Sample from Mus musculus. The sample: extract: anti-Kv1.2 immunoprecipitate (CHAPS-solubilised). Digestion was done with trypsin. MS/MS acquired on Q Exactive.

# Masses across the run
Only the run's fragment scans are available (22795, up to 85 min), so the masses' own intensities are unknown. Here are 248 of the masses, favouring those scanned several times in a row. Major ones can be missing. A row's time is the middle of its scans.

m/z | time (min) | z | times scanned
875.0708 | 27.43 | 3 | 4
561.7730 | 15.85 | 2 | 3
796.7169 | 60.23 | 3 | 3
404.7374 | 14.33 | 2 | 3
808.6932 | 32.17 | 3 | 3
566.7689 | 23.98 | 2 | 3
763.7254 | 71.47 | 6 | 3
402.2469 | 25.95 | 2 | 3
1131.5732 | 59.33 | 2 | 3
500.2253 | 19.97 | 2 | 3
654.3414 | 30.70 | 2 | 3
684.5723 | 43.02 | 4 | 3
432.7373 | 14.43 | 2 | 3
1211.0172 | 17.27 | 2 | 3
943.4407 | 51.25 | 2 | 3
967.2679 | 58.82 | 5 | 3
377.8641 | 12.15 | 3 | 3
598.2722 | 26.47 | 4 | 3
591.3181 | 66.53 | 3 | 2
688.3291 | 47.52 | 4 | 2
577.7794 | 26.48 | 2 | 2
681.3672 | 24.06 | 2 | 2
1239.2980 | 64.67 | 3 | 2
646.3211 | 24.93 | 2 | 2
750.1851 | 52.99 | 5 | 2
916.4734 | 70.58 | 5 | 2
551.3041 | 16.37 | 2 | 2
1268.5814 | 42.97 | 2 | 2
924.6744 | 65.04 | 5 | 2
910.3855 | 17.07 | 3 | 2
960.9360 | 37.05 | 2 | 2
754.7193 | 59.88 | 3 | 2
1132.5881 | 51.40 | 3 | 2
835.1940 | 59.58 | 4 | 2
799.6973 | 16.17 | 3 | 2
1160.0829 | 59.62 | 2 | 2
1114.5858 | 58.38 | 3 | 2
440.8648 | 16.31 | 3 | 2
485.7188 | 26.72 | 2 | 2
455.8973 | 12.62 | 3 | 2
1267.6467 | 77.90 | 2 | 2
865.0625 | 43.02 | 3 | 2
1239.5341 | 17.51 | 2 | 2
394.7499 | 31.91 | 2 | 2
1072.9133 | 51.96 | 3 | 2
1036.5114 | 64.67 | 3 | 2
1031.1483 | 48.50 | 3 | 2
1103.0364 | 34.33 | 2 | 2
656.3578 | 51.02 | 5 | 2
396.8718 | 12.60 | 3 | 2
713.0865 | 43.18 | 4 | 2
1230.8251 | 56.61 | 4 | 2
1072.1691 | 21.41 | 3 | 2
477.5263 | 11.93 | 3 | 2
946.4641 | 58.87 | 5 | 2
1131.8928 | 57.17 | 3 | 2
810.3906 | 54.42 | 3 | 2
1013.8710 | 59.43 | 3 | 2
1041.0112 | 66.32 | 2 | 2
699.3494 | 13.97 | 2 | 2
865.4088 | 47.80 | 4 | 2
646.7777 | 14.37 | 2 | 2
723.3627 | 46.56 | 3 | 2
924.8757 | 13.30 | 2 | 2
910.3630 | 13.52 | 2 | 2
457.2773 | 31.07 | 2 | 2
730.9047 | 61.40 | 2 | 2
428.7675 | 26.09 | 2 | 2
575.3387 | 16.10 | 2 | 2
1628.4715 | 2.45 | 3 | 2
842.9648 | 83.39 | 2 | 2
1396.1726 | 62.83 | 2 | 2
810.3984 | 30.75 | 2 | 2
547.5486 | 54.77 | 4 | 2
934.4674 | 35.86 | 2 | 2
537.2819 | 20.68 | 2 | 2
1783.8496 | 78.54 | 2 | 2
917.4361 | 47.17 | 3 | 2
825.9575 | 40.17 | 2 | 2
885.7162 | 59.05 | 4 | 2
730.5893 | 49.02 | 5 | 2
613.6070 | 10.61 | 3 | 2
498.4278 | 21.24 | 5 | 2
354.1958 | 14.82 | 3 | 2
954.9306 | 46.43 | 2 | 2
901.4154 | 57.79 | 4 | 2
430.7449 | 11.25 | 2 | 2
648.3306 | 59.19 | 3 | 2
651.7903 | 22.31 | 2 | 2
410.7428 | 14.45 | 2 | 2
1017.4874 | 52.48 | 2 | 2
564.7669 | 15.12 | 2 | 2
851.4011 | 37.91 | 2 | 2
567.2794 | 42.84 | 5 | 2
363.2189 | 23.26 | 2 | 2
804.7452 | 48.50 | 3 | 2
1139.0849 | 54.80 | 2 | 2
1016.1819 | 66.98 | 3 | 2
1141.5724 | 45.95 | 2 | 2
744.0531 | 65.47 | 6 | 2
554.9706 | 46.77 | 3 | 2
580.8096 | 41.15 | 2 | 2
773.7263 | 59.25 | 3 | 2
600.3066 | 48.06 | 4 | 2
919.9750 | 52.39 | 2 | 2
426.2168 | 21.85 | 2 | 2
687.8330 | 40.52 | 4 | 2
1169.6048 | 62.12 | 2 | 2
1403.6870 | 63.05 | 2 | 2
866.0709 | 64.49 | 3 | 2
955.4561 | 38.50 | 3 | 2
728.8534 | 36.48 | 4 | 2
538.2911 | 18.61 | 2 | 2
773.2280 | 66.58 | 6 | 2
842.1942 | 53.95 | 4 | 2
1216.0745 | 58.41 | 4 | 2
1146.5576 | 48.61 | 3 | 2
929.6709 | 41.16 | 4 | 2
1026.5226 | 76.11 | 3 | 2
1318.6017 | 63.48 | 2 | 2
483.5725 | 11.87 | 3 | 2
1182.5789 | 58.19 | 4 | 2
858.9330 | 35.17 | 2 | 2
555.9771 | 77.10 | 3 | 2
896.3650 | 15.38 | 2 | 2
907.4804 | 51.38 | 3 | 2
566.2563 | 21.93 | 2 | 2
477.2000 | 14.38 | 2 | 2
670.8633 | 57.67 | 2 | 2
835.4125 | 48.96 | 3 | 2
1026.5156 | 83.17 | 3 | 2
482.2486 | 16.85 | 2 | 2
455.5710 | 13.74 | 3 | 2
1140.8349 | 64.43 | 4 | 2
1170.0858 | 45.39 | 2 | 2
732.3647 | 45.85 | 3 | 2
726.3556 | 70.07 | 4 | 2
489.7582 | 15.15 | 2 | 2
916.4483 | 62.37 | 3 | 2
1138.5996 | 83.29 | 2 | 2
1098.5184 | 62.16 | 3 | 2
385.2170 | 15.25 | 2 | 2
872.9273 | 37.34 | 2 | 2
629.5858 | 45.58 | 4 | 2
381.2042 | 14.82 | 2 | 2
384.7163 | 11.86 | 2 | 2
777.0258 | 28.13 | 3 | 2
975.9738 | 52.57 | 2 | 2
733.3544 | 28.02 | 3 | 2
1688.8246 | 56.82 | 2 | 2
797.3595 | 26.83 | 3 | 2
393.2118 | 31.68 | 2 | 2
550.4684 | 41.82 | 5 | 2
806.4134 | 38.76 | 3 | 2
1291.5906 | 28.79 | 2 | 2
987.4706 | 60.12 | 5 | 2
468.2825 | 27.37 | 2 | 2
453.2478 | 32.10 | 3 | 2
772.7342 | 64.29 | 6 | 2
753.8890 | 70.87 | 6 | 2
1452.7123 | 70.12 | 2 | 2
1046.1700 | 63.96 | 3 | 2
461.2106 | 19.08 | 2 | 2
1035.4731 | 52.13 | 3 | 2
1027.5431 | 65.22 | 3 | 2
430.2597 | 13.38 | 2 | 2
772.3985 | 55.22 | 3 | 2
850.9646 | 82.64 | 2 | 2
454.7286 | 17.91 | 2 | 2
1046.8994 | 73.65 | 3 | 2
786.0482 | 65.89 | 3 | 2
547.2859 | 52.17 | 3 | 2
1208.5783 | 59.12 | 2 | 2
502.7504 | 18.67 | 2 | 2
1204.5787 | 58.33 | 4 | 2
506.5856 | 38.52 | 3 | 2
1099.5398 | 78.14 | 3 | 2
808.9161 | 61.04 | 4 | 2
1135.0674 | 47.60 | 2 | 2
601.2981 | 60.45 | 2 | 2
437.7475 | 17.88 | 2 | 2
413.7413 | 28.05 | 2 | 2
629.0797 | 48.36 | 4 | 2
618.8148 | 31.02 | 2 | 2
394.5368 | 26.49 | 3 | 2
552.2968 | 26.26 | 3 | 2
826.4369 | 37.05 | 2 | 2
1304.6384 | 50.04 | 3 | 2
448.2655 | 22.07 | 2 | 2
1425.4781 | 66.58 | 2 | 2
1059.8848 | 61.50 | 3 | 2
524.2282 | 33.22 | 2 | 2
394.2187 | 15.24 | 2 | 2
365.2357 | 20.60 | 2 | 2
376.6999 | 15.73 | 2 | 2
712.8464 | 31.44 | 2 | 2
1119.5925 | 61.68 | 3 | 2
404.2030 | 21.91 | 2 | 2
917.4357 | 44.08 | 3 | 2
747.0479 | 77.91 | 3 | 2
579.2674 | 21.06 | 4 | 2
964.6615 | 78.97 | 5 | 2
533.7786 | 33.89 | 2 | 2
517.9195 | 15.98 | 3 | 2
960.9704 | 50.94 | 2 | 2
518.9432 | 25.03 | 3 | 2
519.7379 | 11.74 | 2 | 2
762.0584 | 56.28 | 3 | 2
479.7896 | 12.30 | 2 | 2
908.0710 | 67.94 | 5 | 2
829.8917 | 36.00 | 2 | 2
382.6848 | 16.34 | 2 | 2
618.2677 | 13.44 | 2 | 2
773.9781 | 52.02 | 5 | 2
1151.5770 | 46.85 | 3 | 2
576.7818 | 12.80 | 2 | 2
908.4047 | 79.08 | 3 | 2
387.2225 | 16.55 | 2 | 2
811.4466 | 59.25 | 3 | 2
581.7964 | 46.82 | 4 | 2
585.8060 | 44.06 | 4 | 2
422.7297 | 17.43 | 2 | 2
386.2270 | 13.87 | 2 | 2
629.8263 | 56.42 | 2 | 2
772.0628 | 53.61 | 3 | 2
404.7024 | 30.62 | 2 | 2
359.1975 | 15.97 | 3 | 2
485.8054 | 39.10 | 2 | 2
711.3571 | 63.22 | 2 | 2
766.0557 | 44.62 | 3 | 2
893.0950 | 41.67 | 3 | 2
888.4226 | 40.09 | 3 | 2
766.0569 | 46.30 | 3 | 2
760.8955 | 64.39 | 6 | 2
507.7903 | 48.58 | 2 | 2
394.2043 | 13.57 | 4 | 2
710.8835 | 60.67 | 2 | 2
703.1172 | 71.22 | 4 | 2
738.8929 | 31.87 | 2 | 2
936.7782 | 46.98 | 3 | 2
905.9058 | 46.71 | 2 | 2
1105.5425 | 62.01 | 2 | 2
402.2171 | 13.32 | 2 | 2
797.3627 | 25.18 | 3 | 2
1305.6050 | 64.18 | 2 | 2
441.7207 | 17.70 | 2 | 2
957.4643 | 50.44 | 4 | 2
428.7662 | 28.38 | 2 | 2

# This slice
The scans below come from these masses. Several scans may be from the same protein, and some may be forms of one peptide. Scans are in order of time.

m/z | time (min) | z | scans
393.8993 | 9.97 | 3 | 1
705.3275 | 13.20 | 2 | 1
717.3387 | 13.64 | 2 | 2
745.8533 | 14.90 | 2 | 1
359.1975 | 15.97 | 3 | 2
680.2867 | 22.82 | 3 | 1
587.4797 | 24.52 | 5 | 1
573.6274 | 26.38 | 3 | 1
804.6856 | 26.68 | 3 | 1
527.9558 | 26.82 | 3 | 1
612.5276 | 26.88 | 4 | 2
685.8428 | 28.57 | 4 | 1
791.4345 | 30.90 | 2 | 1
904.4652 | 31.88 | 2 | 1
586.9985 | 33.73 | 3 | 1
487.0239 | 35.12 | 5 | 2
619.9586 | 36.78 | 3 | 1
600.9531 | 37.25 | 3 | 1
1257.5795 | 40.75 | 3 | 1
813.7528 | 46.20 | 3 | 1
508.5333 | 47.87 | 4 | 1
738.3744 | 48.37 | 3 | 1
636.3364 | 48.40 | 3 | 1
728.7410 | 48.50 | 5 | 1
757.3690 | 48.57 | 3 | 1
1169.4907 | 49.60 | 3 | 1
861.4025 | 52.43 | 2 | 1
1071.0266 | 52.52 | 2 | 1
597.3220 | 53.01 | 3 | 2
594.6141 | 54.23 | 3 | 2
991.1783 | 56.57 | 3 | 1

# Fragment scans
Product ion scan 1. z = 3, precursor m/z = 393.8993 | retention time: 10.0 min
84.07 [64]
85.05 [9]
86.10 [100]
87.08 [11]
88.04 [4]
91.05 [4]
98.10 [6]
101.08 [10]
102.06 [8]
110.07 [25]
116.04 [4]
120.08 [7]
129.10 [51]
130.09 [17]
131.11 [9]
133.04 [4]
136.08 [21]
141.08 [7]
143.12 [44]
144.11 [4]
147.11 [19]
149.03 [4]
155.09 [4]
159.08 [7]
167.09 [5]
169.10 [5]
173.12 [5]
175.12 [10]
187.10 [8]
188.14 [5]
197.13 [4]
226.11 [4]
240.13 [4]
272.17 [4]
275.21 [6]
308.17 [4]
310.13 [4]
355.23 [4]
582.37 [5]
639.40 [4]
Proposed peptides:
  [+57.0215]-LQGEIAHVKK (doubtful, 35%)
Marked peaks: 275.21 is y2; 582.37 is y5; 129.10 is y1-18; 130.09 is y1-17; 143.12 is a1; 308.17 is AHV internal; 86.10 is immonium L/I; 102.06 is immonium E; 110.07 is immonium H

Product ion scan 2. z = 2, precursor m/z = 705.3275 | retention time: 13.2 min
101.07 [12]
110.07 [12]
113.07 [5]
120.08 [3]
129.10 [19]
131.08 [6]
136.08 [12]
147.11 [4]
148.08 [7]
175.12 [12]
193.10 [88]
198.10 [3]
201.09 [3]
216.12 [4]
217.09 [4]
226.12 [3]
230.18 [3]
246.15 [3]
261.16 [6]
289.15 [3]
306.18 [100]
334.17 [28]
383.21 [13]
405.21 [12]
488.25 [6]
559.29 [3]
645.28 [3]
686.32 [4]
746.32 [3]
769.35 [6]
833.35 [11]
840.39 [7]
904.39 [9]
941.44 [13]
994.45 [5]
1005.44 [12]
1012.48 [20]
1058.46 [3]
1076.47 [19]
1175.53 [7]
Proposed peptides:
  [+57.0215]-YLATASTM[+15.9949]DHAR (leaning, 70%)
Marked peaks: 175.12 is y1; 246.15 is y2; 383.21 is y3; 645.28 is y5; 746.32 is y6; 833.35 is y7; 904.39 is y8; 1005.44 is y9; 1076.47 is y10; 334.17 is b2; 405.21 is b3; 769.35 is y7-64; 840.39 is y8-64; 941.44 is y9-64; 1012.48 is y10-64; 1058.46 is y10-18; 488.25 is b4-18; 559.29 is b5-18; 193.10 is a1; 306.18 is a2; 110.07 is immonium H; 136.08 is immonium Y

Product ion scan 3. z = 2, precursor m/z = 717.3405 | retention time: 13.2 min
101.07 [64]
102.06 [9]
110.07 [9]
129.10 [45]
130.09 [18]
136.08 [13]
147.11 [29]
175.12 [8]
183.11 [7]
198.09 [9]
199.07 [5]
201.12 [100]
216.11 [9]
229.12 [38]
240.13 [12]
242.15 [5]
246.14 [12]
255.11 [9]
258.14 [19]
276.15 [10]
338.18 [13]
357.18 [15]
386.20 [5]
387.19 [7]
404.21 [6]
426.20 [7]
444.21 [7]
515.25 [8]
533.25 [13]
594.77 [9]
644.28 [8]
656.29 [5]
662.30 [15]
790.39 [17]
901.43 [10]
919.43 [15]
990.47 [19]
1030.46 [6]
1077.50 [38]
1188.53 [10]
Proposed peptides:
  DLQSAEKEEQEK (confident, 99%)
Marked peaks: 147.11 is y1; 276.15 is y2; 404.21 is y3; 533.25 is y4; 662.30 is y5; 790.39 is y6; 919.43 is y7; 990.47 is y8; 1077.50 is y9; 229.12 is b2; 357.18 is b3; 444.21 is b4; 515.25 is b5; 644.28 is b6; 901.43 is b8; 1030.46 is b9; 130.09 is y1-17; 386.20 is y3-18; 387.19 is y3-17; 1188.53 is y10-17; 594.77 is y10-17^2; 426.20 is b4-18; 201.12 is a2; 242.15 is LQ internal; 102.06 is immonium E

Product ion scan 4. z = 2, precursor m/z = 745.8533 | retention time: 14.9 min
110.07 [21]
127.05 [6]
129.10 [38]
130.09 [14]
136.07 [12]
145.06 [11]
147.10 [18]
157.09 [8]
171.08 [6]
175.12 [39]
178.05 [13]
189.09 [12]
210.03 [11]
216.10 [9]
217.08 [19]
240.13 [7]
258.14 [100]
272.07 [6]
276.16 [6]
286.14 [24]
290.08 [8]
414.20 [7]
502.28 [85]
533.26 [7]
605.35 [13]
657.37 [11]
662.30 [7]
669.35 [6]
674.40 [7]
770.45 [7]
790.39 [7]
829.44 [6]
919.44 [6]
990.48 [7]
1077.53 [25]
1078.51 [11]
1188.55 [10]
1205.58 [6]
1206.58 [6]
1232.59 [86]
Compared with scan 3, this peptide measures about 57.03 Da heavier. The peaks in common include scan 3's y2, y4, y5, y6, y7 and y8. Shifted by that mass: scan 3's b2 to 286.14, b3 to 414.20.
Proposed peptides:
  D[+57.0215]LQSAEKEEQEK (tentative, 50%)
  [+57.0215]-DLQSAEKEEQEK (doubtful, 20%)
Localization is not certain.
Marked peaks under the best match: 276.16 is y2; 533.26 is y4; 662.30 is y5; 790.39 is y6; 919.44 is y7; 990.48 is y8; 1205.58 is y10; 286.14 is b2; 414.20 is b3; 1188.55 is y10-17; 145.06 is a1; 258.14 is a2; 1206.58 is y10 M+1

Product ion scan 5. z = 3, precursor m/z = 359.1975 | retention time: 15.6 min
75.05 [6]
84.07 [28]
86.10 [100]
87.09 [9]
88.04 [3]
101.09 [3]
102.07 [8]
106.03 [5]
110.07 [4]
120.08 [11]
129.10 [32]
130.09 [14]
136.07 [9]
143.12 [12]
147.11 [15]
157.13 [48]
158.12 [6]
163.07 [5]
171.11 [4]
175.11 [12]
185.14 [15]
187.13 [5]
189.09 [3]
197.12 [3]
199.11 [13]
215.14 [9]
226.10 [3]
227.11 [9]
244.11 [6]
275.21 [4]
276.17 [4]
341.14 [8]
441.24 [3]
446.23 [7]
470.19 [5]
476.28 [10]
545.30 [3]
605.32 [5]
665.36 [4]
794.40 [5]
Proposed peptides:
  ALPENEFKK (confident, 99%)
Marked peaks: 147.11 is y1; 275.21 is y2; 665.36 is y5; 794.40 is y6; 446.23 is y7^2; 129.10 is y1-18; 130.09 is y1-17; 157.13 is a2; 86.10 is immonium L/I; 120.08 is immonium F

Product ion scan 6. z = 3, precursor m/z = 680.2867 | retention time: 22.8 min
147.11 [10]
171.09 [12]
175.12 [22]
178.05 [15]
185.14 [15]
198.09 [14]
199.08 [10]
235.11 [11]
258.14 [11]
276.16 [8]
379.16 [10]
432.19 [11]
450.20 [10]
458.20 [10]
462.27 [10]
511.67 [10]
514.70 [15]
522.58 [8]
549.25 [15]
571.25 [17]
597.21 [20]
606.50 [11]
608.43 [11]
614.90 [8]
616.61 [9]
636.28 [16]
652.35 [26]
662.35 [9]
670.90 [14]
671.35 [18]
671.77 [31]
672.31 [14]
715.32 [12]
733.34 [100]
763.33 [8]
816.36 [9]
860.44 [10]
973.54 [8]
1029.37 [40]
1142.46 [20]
Proposed peptides:
  QSSFPHC[+57.0215]SDLM[+15.9949]PSGSEEK (fairly confident, 90%)
Marked peaks: 147.11 is y1; 276.16 is y2; 549.25 is y5; 636.28 is y6; 733.34 is y7; 450.20 is b4; 258.14 is y2-18; 715.32 is y7-18; 198.09 is b2-18; 1029.37 is b9-17; 514.70 is b9-18^2; 1142.46 is b10-17; 597.21 is PHC[+57.0215]SD internal

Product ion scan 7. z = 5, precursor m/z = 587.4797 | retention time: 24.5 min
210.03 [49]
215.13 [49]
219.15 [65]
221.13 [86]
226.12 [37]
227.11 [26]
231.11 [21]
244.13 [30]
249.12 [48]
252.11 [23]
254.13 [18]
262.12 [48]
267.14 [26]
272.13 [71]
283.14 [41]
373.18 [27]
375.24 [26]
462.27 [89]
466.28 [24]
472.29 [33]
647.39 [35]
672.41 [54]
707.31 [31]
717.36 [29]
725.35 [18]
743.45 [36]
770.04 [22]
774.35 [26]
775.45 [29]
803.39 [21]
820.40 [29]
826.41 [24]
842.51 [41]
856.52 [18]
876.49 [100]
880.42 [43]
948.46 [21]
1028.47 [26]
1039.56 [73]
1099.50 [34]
Proposed peptides:
  QMFTQMYQKTLSTMIASDTSGDYRK selected as M+2 (tentative, 45%)
  Q[+0.9840]MFTQMYQKTLSTMIASDTSGDYRK selected as M+1 (doubtful, 5%)
The extra dalton could be deamidation or an isotope peak.
Marked peaks under the best match: 466.28 is y3; 725.35 is y6; 826.41 is y7; 1028.47 is y9; 1099.50 is y10

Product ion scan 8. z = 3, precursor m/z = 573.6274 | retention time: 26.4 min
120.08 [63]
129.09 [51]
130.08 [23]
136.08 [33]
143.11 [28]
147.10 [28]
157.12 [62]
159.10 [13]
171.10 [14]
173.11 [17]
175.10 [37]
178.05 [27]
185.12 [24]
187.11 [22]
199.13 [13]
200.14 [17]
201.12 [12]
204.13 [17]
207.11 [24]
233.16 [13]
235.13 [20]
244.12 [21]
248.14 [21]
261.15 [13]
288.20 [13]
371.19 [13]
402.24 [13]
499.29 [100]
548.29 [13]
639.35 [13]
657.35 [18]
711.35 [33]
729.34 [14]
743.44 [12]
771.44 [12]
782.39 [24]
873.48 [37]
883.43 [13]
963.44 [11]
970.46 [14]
Proposed peptides:
  [+57.0215]-LKGEATVSFDDPPSAK (doubtful, 20%)
  LKGE[+57.0215]ATVSFDDPPSAK (doubtful, 10%)
Localization is not certain.
Marked peaks under the best match: 402.24 is y4; 499.29 is y5; 729.34 is y7; 963.44 is y9; 639.35 is b6-18; 120.08 is immonium F

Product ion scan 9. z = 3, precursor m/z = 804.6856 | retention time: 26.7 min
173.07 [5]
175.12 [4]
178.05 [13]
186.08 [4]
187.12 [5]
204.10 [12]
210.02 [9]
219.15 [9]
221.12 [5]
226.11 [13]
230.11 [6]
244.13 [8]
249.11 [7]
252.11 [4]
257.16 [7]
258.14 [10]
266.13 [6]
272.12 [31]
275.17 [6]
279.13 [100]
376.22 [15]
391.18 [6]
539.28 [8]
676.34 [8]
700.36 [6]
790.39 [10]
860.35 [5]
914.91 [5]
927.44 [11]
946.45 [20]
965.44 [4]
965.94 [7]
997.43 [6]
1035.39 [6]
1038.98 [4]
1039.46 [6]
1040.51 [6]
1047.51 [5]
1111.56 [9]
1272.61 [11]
Proposed peptides:
  GDVFTC[+57.0215]SVM[+15.9949]HEALHNHYTQK + a sodium ion in place of a proton (+21.982 Da) (site open) (fairly confident, 90%)
Marked peaks: 275.17 is y2; 376.22 is y3; 539.28 is y4; 676.34 is y5; 790.39 is y6; 927.44 is y7; 1040.51 is y8; 1111.56 is y9; 997.43 is y16^2; 272.12 is b3; 257.16 is y2-18; 258.14 is y2-17; 965.44 is y16-64^2; 860.35 is b15-17^2; 244.13 is a3; 965.94 is y16-64^2 M+1

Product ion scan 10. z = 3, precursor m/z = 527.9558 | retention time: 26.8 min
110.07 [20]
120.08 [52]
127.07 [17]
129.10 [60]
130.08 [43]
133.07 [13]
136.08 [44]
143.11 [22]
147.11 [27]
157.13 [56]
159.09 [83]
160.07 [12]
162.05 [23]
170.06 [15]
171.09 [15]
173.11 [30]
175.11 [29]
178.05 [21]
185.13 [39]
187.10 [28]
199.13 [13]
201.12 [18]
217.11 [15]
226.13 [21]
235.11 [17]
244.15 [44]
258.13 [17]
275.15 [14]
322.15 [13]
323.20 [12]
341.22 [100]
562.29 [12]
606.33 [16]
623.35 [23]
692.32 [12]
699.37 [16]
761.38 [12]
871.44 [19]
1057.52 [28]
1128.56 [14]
Proposed peptides:
  LAWFQQK[+57.0215]PGQPPK (tentative, 40%)
Marked peaks: 147.11 is y1; 341.22 is y3; 623.35 is y6; 606.33 is y10^2; 699.37 is y11^2; 185.13 is b2; 120.08 is immonium F; 159.09 is immonium W

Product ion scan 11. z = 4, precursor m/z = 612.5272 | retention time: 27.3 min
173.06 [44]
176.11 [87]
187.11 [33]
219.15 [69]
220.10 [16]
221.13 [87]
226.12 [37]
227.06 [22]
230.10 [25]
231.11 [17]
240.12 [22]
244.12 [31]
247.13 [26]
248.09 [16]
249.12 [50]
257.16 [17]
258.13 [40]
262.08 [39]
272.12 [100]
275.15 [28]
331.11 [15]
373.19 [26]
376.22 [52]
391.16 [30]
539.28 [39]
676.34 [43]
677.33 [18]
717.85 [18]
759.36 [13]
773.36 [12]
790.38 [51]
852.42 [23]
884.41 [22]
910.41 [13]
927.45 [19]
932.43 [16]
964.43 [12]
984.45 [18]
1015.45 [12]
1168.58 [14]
Proposed peptides:
  GDVFTC[+57.0215]SVM[+15.9949]H[+57.0215]EALHNHYTQK (doubtful, 25%)
  GDVFTC[+57.0215]SVM[+15.9949]HEALH[+57.0215]NHYTQK (doubtful, 25%)
  GDVFTC[+57.0215]SVM[+15.9949]HE[+57.0215]ALHNHYTQK (doubtful, 20%)
Localization is not certain.
Marked peaks under the best match: 376.22 is y3; 539.28 is y4; 676.34 is y5; 226.12 is y5^3; 790.38 is y6; 927.45 is y7; 717.85 is y11^2; 884.41 is y14^2; 964.43 is y15^2; 173.06 is b2; 272.12 is b3; 257.16 is y2-18; 773.36 is y6-17; 910.41 is y7-17; 852.42 is y14-64^2; 932.43 is y15-64^2

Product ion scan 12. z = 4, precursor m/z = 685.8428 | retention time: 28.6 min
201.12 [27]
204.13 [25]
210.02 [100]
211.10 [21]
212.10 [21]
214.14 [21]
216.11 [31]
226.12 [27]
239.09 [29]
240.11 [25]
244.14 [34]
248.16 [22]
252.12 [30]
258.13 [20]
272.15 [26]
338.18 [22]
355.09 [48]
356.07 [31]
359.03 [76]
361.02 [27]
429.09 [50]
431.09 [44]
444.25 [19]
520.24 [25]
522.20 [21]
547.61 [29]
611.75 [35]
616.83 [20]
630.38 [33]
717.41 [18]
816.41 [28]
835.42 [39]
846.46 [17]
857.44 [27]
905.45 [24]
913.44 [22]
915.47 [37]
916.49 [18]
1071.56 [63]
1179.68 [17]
Proposed peptides:
  SKDKEDLVC[+57.0215]SAALHN[+0.9840]PQESPATLTK (leaning, 75%)
  SKDKEDLVC[+57.0215]SAALHNPQESPATLTK selected as M+1 (doubtful, 5%)
The extra dalton could be deamidation or an isotope peak.
Marked peaks under the best match: 248.16 is y2; 630.38 is y6; 717.41 is y7; 846.46 is y8; 1071.56 is y10; 913.44 is y17^2; 816.41 is b7; 915.47 is b8

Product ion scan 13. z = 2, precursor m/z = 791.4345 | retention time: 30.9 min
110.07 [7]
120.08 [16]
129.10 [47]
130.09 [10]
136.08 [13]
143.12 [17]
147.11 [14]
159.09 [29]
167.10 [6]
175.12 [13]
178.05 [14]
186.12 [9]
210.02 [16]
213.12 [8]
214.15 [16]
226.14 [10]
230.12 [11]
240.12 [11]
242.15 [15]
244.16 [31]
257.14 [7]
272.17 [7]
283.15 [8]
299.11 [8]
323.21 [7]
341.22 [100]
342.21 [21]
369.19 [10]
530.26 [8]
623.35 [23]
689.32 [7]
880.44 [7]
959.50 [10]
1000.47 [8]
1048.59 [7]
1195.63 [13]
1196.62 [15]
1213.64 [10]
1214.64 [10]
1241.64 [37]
Proposed peptides:
  [+57.0215]-LAWFQQKPGQPPK (doubtful, 35%)
Marked peaks: 147.11 is y1; 244.16 is y2; 341.22 is y3; 623.35 is y6; 242.15 is b2; 959.50 is b7; 1241.64 is b10; 129.10 is y1-18; 130.09 is y1-17; 323.21 is y3-18; 143.12 is a1; 1213.64 is a10; 120.08 is immonium F; 159.09 is immonium W; 1214.64 is a10 M+1

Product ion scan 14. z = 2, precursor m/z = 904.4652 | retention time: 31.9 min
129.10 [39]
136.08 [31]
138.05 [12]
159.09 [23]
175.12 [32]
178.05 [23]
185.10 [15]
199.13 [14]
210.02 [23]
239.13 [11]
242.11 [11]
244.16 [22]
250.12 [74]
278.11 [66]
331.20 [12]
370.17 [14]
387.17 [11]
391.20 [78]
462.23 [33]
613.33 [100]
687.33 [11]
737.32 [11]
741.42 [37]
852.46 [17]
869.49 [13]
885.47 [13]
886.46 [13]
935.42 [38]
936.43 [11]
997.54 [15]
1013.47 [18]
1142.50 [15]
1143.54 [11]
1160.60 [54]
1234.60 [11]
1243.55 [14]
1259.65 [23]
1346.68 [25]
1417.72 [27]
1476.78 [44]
Proposed peptides:
  NYLAWYQQKPGQSPK (confident, 99%)
Marked peaks: 244.16 is y2; 331.20 is y3; 613.33 is y6; 741.42 is y7; 869.49 is y8; 997.54 is y9; 1160.60 is y10; 1346.68 is y11; 1417.72 is y12; 278.11 is b2; 391.20 is b3; 462.23 is b4; 129.10 is y1-18; 250.12 is a2; 370.17 is PGQS internal; 136.08 is immonium Y; 159.09 is immonium W

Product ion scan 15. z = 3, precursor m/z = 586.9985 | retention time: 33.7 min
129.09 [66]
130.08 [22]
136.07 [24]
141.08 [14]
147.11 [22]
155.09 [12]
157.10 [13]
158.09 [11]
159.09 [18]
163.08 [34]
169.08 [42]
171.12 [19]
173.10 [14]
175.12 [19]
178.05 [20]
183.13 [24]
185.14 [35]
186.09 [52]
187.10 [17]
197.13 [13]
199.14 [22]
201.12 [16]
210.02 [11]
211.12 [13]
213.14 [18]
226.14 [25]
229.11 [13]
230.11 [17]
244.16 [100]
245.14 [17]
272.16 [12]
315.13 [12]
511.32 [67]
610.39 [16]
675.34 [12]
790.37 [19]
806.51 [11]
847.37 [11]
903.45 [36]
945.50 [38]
Proposed peptides:
  GQEPLKDQGPVVPGLPK (fairly confident, 90%)
Marked peaks: 244.16 is y2; 511.32 is y5; 610.39 is y6; 806.51 is y8; 186.09 is b2; 315.13 is b3; 158.09 is a2

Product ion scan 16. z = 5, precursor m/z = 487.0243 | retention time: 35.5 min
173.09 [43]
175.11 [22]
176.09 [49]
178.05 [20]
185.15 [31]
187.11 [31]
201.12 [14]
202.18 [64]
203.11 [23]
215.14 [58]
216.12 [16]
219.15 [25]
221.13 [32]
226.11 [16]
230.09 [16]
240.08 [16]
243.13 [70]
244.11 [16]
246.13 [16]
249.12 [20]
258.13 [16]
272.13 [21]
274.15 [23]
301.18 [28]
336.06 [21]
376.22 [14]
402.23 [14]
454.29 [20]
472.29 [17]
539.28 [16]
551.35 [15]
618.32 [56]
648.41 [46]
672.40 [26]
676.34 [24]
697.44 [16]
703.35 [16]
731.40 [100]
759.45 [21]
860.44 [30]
Proposed peptides:
  GDVFTC[+57.0215]SVMHEALH[+57.0215]NHYTQK (doubtful, 10%)
  GDVFTC[+57.0215]SVMH[+57.0215]EALHNHYTQK (doubtful, 10%)
  GDVFTC[+57.0215]SVMHE[+57.0215]ALHNHYTQK (doubtful, 10%)
Localization is not certain.
Marked peaks under the best match: 376.22 is y3; 539.28 is y4; 676.34 is y5; 272.13 is b3

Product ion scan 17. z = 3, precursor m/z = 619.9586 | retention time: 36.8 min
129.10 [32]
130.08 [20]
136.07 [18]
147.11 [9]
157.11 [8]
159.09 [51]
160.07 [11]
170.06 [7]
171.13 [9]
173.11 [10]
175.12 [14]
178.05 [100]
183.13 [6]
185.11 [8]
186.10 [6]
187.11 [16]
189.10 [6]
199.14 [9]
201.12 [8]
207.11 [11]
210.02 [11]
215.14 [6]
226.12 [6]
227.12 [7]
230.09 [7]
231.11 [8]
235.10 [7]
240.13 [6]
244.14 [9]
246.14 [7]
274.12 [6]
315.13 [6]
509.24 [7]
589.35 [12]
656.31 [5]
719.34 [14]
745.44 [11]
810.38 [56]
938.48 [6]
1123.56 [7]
Proposed peptides:
  FSWGAE[+57.0215]GQKPGFGYGGR (leaning, 65%)
Marked peaks: 175.12 is y1; 509.24 is y5; 656.31 is y6; 810.38 is y8; 938.48 is y9; 1123.56 is y11; 719.34 is y14^2; 235.10 is b2; 157.11 is y1-18; 207.11 is a2; 315.13 is GAE[+57.0215] internal; 136.07 is immonium Y; 159.09 is immonium W

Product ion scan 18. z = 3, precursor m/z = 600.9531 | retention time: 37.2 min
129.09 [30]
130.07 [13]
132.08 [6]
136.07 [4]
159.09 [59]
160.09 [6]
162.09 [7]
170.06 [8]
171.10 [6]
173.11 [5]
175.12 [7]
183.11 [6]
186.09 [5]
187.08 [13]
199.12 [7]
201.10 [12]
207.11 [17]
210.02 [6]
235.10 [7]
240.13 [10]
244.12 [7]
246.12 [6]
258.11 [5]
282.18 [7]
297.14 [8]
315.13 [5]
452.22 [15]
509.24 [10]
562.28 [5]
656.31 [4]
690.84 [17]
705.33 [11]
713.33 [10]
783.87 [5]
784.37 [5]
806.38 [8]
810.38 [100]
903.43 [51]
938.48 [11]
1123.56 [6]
Proposed peptides:
  FSWGAEGQKPGFGYGGR (confident, 99%)
Marked peaks: 175.12 is y1; 452.22 is y4; 509.24 is y5; 656.31 is y6; 713.33 is y7; 810.38 is y8; 938.48 is y9; 1123.56 is y11; 562.28 is y11^2; 690.84 is y14^2; 783.87 is y15^2; 235.10 is b2; 207.11 is a2; 186.09 is GQ internal; 315.13 is EGQ internal; 136.07 is immonium Y; 159.09 is immonium W; 784.37 is y15^2 M+1

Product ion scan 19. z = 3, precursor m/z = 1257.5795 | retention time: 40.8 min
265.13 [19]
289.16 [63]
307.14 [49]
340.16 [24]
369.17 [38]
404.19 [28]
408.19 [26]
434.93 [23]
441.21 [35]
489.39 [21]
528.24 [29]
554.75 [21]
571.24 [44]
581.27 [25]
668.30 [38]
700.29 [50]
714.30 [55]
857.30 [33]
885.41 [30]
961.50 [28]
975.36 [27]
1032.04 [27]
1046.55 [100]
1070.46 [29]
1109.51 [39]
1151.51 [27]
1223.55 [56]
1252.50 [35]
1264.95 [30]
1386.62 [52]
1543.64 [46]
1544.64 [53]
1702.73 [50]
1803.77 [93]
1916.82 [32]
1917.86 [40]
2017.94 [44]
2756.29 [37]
Proposed peptides:
  TPQNSADC[+57.0215]TYNLSSTLTLTSTQYNSHK[+57.0215]EYTC[+57.0215]K (tentative, 50%)
  TPQNSADC[+57.0215]TYNLSSTLTLTSTQYNSH[+57.0215]KEYTC[+57.0215]K (doubtful, 15%)
  TPQNSADC[+57.0215]TYNLSSTLTLTSTQYNSHKE[+57.0215]YTC[+57.0215]K (doubtful, 10%)
Localization is not certain.
Marked peaks under the best match: 307.14 is y2; 408.19 is y3; 571.24 is y4; 700.29 is y5; 885.41 is y6; 1109.51 is y8; 1223.55 is y9; 1386.62 is y10; 1702.73 is y13; 1803.77 is y14; 2017.94 is y16; 441.21 is b4; 528.24 is b5; 714.30 is b7; 975.36 is b9; 1252.50 is b11; 581.27 is b6-18; 857.30 is b8-17; 340.16 is PQN internal

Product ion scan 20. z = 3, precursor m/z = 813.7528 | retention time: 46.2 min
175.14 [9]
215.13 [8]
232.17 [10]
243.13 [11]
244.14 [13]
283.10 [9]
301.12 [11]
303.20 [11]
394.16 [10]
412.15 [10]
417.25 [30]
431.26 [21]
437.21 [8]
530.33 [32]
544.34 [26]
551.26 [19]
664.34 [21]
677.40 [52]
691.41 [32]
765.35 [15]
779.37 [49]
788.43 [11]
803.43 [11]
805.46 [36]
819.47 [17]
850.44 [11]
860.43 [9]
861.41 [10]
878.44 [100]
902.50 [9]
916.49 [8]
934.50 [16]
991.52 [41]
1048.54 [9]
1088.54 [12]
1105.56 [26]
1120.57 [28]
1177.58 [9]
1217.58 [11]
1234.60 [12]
Proposed peptides:
  LGEHNIDVLEGGEQFIDAEKII (fairly confident, 90%)
Marked peaks: 437.21 is b4; 551.26 is b5; 664.34 is b6; 779.37 is b7; 878.44 is b8; 991.52 is b9; 1120.57 is b10; 1177.58 is b11; 1234.60 is b12; 860.43 is b8-18; 861.41 is b8-17; 1217.58 is b12-17; 850.44 is a8

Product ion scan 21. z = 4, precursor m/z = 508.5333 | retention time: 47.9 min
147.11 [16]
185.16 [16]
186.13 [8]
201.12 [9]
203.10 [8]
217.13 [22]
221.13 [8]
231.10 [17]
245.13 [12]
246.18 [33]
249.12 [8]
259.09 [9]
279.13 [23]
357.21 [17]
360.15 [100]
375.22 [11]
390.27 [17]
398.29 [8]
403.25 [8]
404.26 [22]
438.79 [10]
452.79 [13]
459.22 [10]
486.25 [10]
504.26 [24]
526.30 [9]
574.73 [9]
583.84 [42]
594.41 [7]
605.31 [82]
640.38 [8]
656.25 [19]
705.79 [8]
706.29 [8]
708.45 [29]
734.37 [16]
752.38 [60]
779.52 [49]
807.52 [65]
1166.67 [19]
Proposed peptides:
  LKRPVNVPFDIFTEEVK (confident, 99%)
Marked peaks: 147.11 is y1; 375.22 is y3; 504.26 is y4; 605.31 is y5; 752.38 is y6; 398.29 is b3; 594.41 is b5; 708.45 is b6; 807.52 is b7; 404.26 is b7^2; 452.79 is b8^2; 1166.67 is b10; 583.84 is b10^2; 640.38 is b11^2; 357.21 is y3-18; 486.25 is y4-18; 734.37 is y6-18; 779.52 is a7; 203.10 is TE-28 internal; 217.13 is PF-28 internal; 221.13 is FT-28 internal; 231.10 is TE internal; 245.13 is PF internal; 249.12 is FT internal; 259.09 is EE internal; 360.15 is PFD internal

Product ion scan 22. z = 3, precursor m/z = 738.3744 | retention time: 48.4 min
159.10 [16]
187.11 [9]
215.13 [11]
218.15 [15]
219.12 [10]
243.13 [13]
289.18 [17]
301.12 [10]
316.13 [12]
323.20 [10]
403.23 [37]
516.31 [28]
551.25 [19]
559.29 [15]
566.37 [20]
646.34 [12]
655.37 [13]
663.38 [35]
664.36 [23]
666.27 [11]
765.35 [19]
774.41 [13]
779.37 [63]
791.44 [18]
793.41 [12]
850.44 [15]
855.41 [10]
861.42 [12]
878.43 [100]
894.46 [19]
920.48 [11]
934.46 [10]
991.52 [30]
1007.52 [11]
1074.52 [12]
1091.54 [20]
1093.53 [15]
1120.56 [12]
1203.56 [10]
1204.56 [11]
Compared with scan 20, the neutral mass is about 226.14 Da lighter. Shared peaks include that scan's b5, b7, b8, b9 and b10.
Proposed peptides:
  LGEHNIDVLEGGEQFIDAEK (fairly confident, 90%)
Marked peaks: 551.25 is b5; 779.37 is b7; 878.43 is b8; 991.52 is b9; 1120.56 is b10; 861.42 is b8-17; 850.44 is a8

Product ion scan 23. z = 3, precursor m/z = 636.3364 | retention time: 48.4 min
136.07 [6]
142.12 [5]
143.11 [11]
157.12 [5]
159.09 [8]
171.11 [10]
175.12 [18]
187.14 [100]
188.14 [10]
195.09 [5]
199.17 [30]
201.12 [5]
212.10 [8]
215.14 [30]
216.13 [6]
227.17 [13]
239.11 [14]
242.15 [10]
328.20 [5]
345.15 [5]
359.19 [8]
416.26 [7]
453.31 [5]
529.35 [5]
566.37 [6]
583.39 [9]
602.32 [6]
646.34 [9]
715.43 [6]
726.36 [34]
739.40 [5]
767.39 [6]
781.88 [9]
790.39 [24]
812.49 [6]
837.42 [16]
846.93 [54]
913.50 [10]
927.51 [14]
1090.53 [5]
Proposed peptides:
  TILQC[+57.0215]ALNRPAFFAER (fairly confident, 90%)
Marked peaks: 175.12 is y1; 837.42 is y7; 646.34 is y11^2; 726.36 is y12^2; 790.39 is y13^2; 846.93 is y14^2; 215.14 is b2; 1090.53 is y9-17; 781.88 is y13-17^2; 187.14 is a2; 227.17 is IL internal

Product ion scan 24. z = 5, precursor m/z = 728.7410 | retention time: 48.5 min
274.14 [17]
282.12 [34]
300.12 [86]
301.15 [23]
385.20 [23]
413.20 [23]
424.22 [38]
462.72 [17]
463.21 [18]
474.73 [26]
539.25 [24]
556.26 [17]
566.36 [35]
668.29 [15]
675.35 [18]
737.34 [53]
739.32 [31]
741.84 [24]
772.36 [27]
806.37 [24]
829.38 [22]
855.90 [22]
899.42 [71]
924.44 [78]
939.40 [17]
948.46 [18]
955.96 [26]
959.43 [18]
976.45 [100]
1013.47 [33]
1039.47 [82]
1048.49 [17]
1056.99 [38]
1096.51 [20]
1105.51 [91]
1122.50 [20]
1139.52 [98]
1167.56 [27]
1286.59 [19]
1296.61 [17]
Proposed peptides: none found

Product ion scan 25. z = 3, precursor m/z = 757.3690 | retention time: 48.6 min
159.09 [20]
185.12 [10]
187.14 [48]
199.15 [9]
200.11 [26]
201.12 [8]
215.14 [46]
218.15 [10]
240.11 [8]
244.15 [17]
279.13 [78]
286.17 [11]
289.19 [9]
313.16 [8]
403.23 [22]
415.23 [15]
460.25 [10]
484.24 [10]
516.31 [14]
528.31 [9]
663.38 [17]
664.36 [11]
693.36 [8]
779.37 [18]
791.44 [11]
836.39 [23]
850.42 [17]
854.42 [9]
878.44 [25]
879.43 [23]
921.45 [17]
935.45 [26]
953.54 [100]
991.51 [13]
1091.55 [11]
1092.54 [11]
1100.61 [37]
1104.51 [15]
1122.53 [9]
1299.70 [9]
Proposed peptides:
  LGEHNIDVLEGGE[+57.0215]QFIDAEK (doubtful, 15%)
  LGEHNIDVLE[+57.0215]GGEQFIDAEK (doubtful, 15%)
Localization is not certain.
Marked peaks under the best match: 850.42 is y7; 779.37 is b7; 878.44 is b8; 991.51 is b9

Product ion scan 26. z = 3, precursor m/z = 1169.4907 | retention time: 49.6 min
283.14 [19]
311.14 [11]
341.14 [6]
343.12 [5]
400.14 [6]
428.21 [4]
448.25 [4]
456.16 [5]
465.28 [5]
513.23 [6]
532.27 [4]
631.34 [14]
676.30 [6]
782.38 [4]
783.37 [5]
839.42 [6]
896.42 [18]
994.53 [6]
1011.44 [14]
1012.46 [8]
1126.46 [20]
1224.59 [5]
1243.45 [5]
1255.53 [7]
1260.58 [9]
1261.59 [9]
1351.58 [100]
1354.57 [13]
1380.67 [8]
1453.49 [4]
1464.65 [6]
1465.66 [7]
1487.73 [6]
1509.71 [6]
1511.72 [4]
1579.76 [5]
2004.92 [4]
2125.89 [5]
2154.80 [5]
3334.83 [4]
Proposed peptides:
  FYYSEEDHGDGC[+57.0215]SYTDLLPQDDGGGGGYSSVR selected as M+3 (fairly confident, 90%)
Marked peaks: 448.25 is y4; 782.38 is y8; 896.42 is y10; 1011.44 is y11; 1126.46 is y12; 1351.58 is y14; 676.30 is y14^2; 1464.65 is y15; 311.14 is b2; 1243.45 is b10; 283.14 is a2; 341.14 is PQD internal; 1465.66 is y15 M+1

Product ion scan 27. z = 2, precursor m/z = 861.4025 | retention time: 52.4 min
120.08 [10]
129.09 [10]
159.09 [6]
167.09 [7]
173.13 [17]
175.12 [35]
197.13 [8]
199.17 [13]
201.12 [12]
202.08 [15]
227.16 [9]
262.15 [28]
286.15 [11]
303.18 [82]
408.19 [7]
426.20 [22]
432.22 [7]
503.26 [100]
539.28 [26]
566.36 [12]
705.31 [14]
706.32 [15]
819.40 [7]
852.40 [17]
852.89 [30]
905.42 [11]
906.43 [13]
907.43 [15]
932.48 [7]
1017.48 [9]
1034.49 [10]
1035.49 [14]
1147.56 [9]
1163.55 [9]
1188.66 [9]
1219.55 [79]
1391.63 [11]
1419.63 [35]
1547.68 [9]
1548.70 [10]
Proposed peptides:
  [+27.9949]-QC[+57.0215]SSLQTAISDAEQR (doubtful, 35%)
Marked peaks: 175.12 is y1; 303.18 is y2; 432.22 is y3; 503.26 is y4; 705.31 is y6; 286.15 is y2-17; 1548.70 is y14-17

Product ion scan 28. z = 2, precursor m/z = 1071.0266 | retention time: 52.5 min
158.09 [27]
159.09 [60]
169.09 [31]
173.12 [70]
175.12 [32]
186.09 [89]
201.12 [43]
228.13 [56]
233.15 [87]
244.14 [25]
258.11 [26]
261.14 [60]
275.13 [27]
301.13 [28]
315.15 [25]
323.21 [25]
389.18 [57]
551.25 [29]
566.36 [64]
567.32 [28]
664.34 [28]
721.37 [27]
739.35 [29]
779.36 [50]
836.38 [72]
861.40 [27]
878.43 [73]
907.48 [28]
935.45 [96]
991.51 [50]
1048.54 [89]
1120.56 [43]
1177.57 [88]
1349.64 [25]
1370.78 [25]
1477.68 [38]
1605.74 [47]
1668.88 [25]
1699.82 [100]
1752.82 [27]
Proposed peptides:
  LGEHNIDVLEGGGQFIDAEK (tentative, 40%)
Marked peaks: 739.35 is y14^2; 551.25 is b5; 664.34 is b6; 779.36 is b7; 878.43 is b8; 991.51 is b9; 1120.56 is b10; 1177.57 is b11; 861.40 is b8-17

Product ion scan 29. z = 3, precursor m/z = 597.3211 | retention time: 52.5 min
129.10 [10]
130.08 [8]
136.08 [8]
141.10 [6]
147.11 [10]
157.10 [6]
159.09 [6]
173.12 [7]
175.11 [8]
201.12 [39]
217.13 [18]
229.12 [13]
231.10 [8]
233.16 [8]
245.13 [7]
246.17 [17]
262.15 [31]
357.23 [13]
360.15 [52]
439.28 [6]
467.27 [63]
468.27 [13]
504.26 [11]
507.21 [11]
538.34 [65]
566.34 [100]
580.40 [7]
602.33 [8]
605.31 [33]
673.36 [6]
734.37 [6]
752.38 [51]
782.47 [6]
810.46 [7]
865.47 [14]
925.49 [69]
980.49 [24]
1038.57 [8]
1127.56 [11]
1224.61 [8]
Relative to scan 21, the neutral mass is about 241.16 Da lighter. Shared peaks include scan 21's y1, y4, y5 and y6. Shifted by that mass: that scan's b10 to 925.49 (b8 here).
Proposed peptides:
  RPVNVPFDIFTEEVK (confident, 99%)
Marked peaks: 147.11 is y1; 504.26 is y4; 605.31 is y5; 752.38 is y6; 865.47 is y7; 980.49 is y8; 1127.56 is y9; 1224.61 is y10; 467.27 is b4; 566.34 is b5; 810.46 is b7; 925.49 is b8; 1038.57 is b9; 130.08 is y1-17; 734.37 is y6-18; 439.28 is a4; 538.34 is a5; 782.47 is a7; 201.12 is DI-28 internal; 217.13 is PF-28 internal; 229.12 is DI internal; 245.13 is PF internal; 360.15 is PFD internal; 507.21 is FTEE internal

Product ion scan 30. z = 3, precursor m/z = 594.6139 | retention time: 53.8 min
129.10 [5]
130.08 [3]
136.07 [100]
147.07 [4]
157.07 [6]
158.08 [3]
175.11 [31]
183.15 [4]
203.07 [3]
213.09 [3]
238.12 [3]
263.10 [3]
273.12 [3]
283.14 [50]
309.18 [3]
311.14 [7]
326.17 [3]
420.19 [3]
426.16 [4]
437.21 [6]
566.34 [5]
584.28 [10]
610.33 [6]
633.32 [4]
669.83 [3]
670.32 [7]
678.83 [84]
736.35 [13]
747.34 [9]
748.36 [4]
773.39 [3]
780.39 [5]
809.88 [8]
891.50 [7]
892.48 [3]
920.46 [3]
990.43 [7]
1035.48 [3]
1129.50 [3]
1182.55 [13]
Proposed peptides:
  YFDPLRNEYFFDR (confident, 99%)
Marked peaks: 437.21 is y3; 584.28 is y4; 747.34 is y5; 990.43 is y7; 678.83 is y10^2; 736.35 is y11^2; 809.88 is y12^2; 426.16 is b3; 1035.48 is b8; 273.12 is y2-17; 420.19 is y3-17; 1129.50 is y8-17; 669.83 is y10-18^2; 670.32 is y10-17^2; 283.14 is a2; 213.09 is DP internal; 263.10 is FD internal; 326.17 is DPL internal; 610.33 is PLRNE internal; 773.39 is PLRNEY internal; 136.07 is immonium Y

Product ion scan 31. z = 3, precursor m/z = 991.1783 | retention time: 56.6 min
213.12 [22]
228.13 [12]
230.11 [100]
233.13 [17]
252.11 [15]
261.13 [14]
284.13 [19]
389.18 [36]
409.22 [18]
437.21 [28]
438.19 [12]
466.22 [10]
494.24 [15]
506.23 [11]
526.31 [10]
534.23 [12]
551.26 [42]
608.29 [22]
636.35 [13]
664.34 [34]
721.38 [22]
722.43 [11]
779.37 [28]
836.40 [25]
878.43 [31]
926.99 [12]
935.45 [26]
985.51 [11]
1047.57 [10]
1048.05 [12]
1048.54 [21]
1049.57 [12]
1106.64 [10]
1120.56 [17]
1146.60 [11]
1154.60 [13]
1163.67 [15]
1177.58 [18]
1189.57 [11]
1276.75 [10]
Proposed peptides: unassigned

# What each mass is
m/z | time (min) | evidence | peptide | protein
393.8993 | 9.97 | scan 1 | [+57.0215]-LQGEIAHVKK (only a guess) | KRT2 of Homo sapiens (or a close relative), a contaminant, if the peptide is right
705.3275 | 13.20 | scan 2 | [+57.0215]-YLATASTM[+15.9949]DHAR (uncertain) | Mbp (or a close relative), if the peptide is right
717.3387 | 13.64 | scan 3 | DLQSAEKEEQEK | Syt1
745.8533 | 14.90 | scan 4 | D[+57.0215]LQSAEKEEQEK (uncertain) | Syt1, if the peptide is right
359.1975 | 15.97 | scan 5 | ALPENEFKK | Kcna4
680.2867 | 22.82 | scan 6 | QSSFPHC[+57.0215]SDLM[+15.9949]PSGSEEK | Kcna4
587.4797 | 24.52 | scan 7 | QMFTQMYQKTLSTMIASDTSGDYRK selected as M+2 (only a guess) | Anxa7, if the peptide is right
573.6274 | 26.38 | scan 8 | [+57.0215]-LKGEATVSFDDPPSAK (only a guess) | Fus, if the peptide is right
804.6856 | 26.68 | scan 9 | GDVFTC[+57.0215]SVM[+15.9949]HEALHNHYTQK and a sodium ion in place of a proton (+21.982 Da), position not fixed by the fragments | -
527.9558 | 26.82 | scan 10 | LAWFQQK[+57.0215]PGQPPK (only a guess) | -
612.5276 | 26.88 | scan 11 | GDVFTC[+57.0215]SVM[+15.9949]H[+57.0215]EALHNHYTQK (only a guess) | -
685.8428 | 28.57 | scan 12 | SKDKEDLVC[+57.0215]SAALHN[+0.9840]PQESPATLTK (uncertain) | Rtn4, if the peptide is right
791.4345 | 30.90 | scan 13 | [+57.0215]-LAWFQQKPGQPPK (only a guess) | -
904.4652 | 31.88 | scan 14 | NYLAWYQQKPGQSPK | Igkv8-30
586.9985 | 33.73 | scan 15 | GQEPLKDQGPVVPGLPK | Map6
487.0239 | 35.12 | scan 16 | GDVFTC[+57.0215]SVMHEALH[+57.0215]NHYTQK (only a guess) | -
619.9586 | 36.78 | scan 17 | FSWGAE[+57.0215]GQKPGFGYGGR (uncertain) | Mbp (or a close relative), if the peptide is right
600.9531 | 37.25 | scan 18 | FSWGAEGQKPGFGYGGR | Mbp (or a close relative)
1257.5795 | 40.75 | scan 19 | TPQNSADC[+57.0215]TYNLSSTLTLTSTQYNSHK[+57.0215]EYTC[+57.0215]K (uncertain) | -
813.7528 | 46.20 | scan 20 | LGEHNIDVLEGGEQFIDAEKII | RIKEN cDNA 1810009J06 gene (Q9CPN7)
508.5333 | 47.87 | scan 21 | LKRPVNVPFDIFTEEVK | Kcna4
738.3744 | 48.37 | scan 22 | LGEHNIDVLEGGEQFIDAEK | RIKEN cDNA 1810009J06 gene (Q9CPN7)
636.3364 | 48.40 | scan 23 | TILQC[+57.0215]ALNRPAFFAER | Anxa7
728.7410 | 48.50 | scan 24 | unknown | -
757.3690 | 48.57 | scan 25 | LGEHNIDVLEGGE[+57.0215]QFIDAEK (only a guess) | RIKEN cDNA 1810009J06 gene (Q9CPN7), if the peptide is right
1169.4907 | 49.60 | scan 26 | FYYSEEDHGDGC[+57.0215]SYTDLLPQDDGGGGGYSSVR selected as M+3 | Kcna4
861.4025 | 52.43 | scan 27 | [+27.9949]-QC[+57.0215]SSLQTAISDAEQR (only a guess) | Krt75 (or a close relative), a contaminant, if the peptide is right
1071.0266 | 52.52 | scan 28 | LGEHNIDVLEGGGQFIDAEK (only a guess) | -
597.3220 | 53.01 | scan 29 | RPVNVPFDIFTEEVK | Kcna4
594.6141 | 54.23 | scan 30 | YFDPLRNEYFFDR | Kcna4 (or a close relative)
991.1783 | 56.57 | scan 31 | unknown | -

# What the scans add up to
- Scans 5, 6, 21, 26, 29 and 30: 6 peptides of Potassium voltage-gated channel subfamily A member 4 (Kcna4, Q61423). These scans cover residues 99-116, 140-171, 212-224, 242-258 and 284-292 of its 654 residues. 1 of the peptides could also come from a close relative.
- Scans 20 and 22: 2 peptides of RIKEN cDNA 1810009J06 gene (1810009J06Rik, Q9CPN7). These scans cover residues 74-95 of its 247 residues. Scan 25 may belong here too.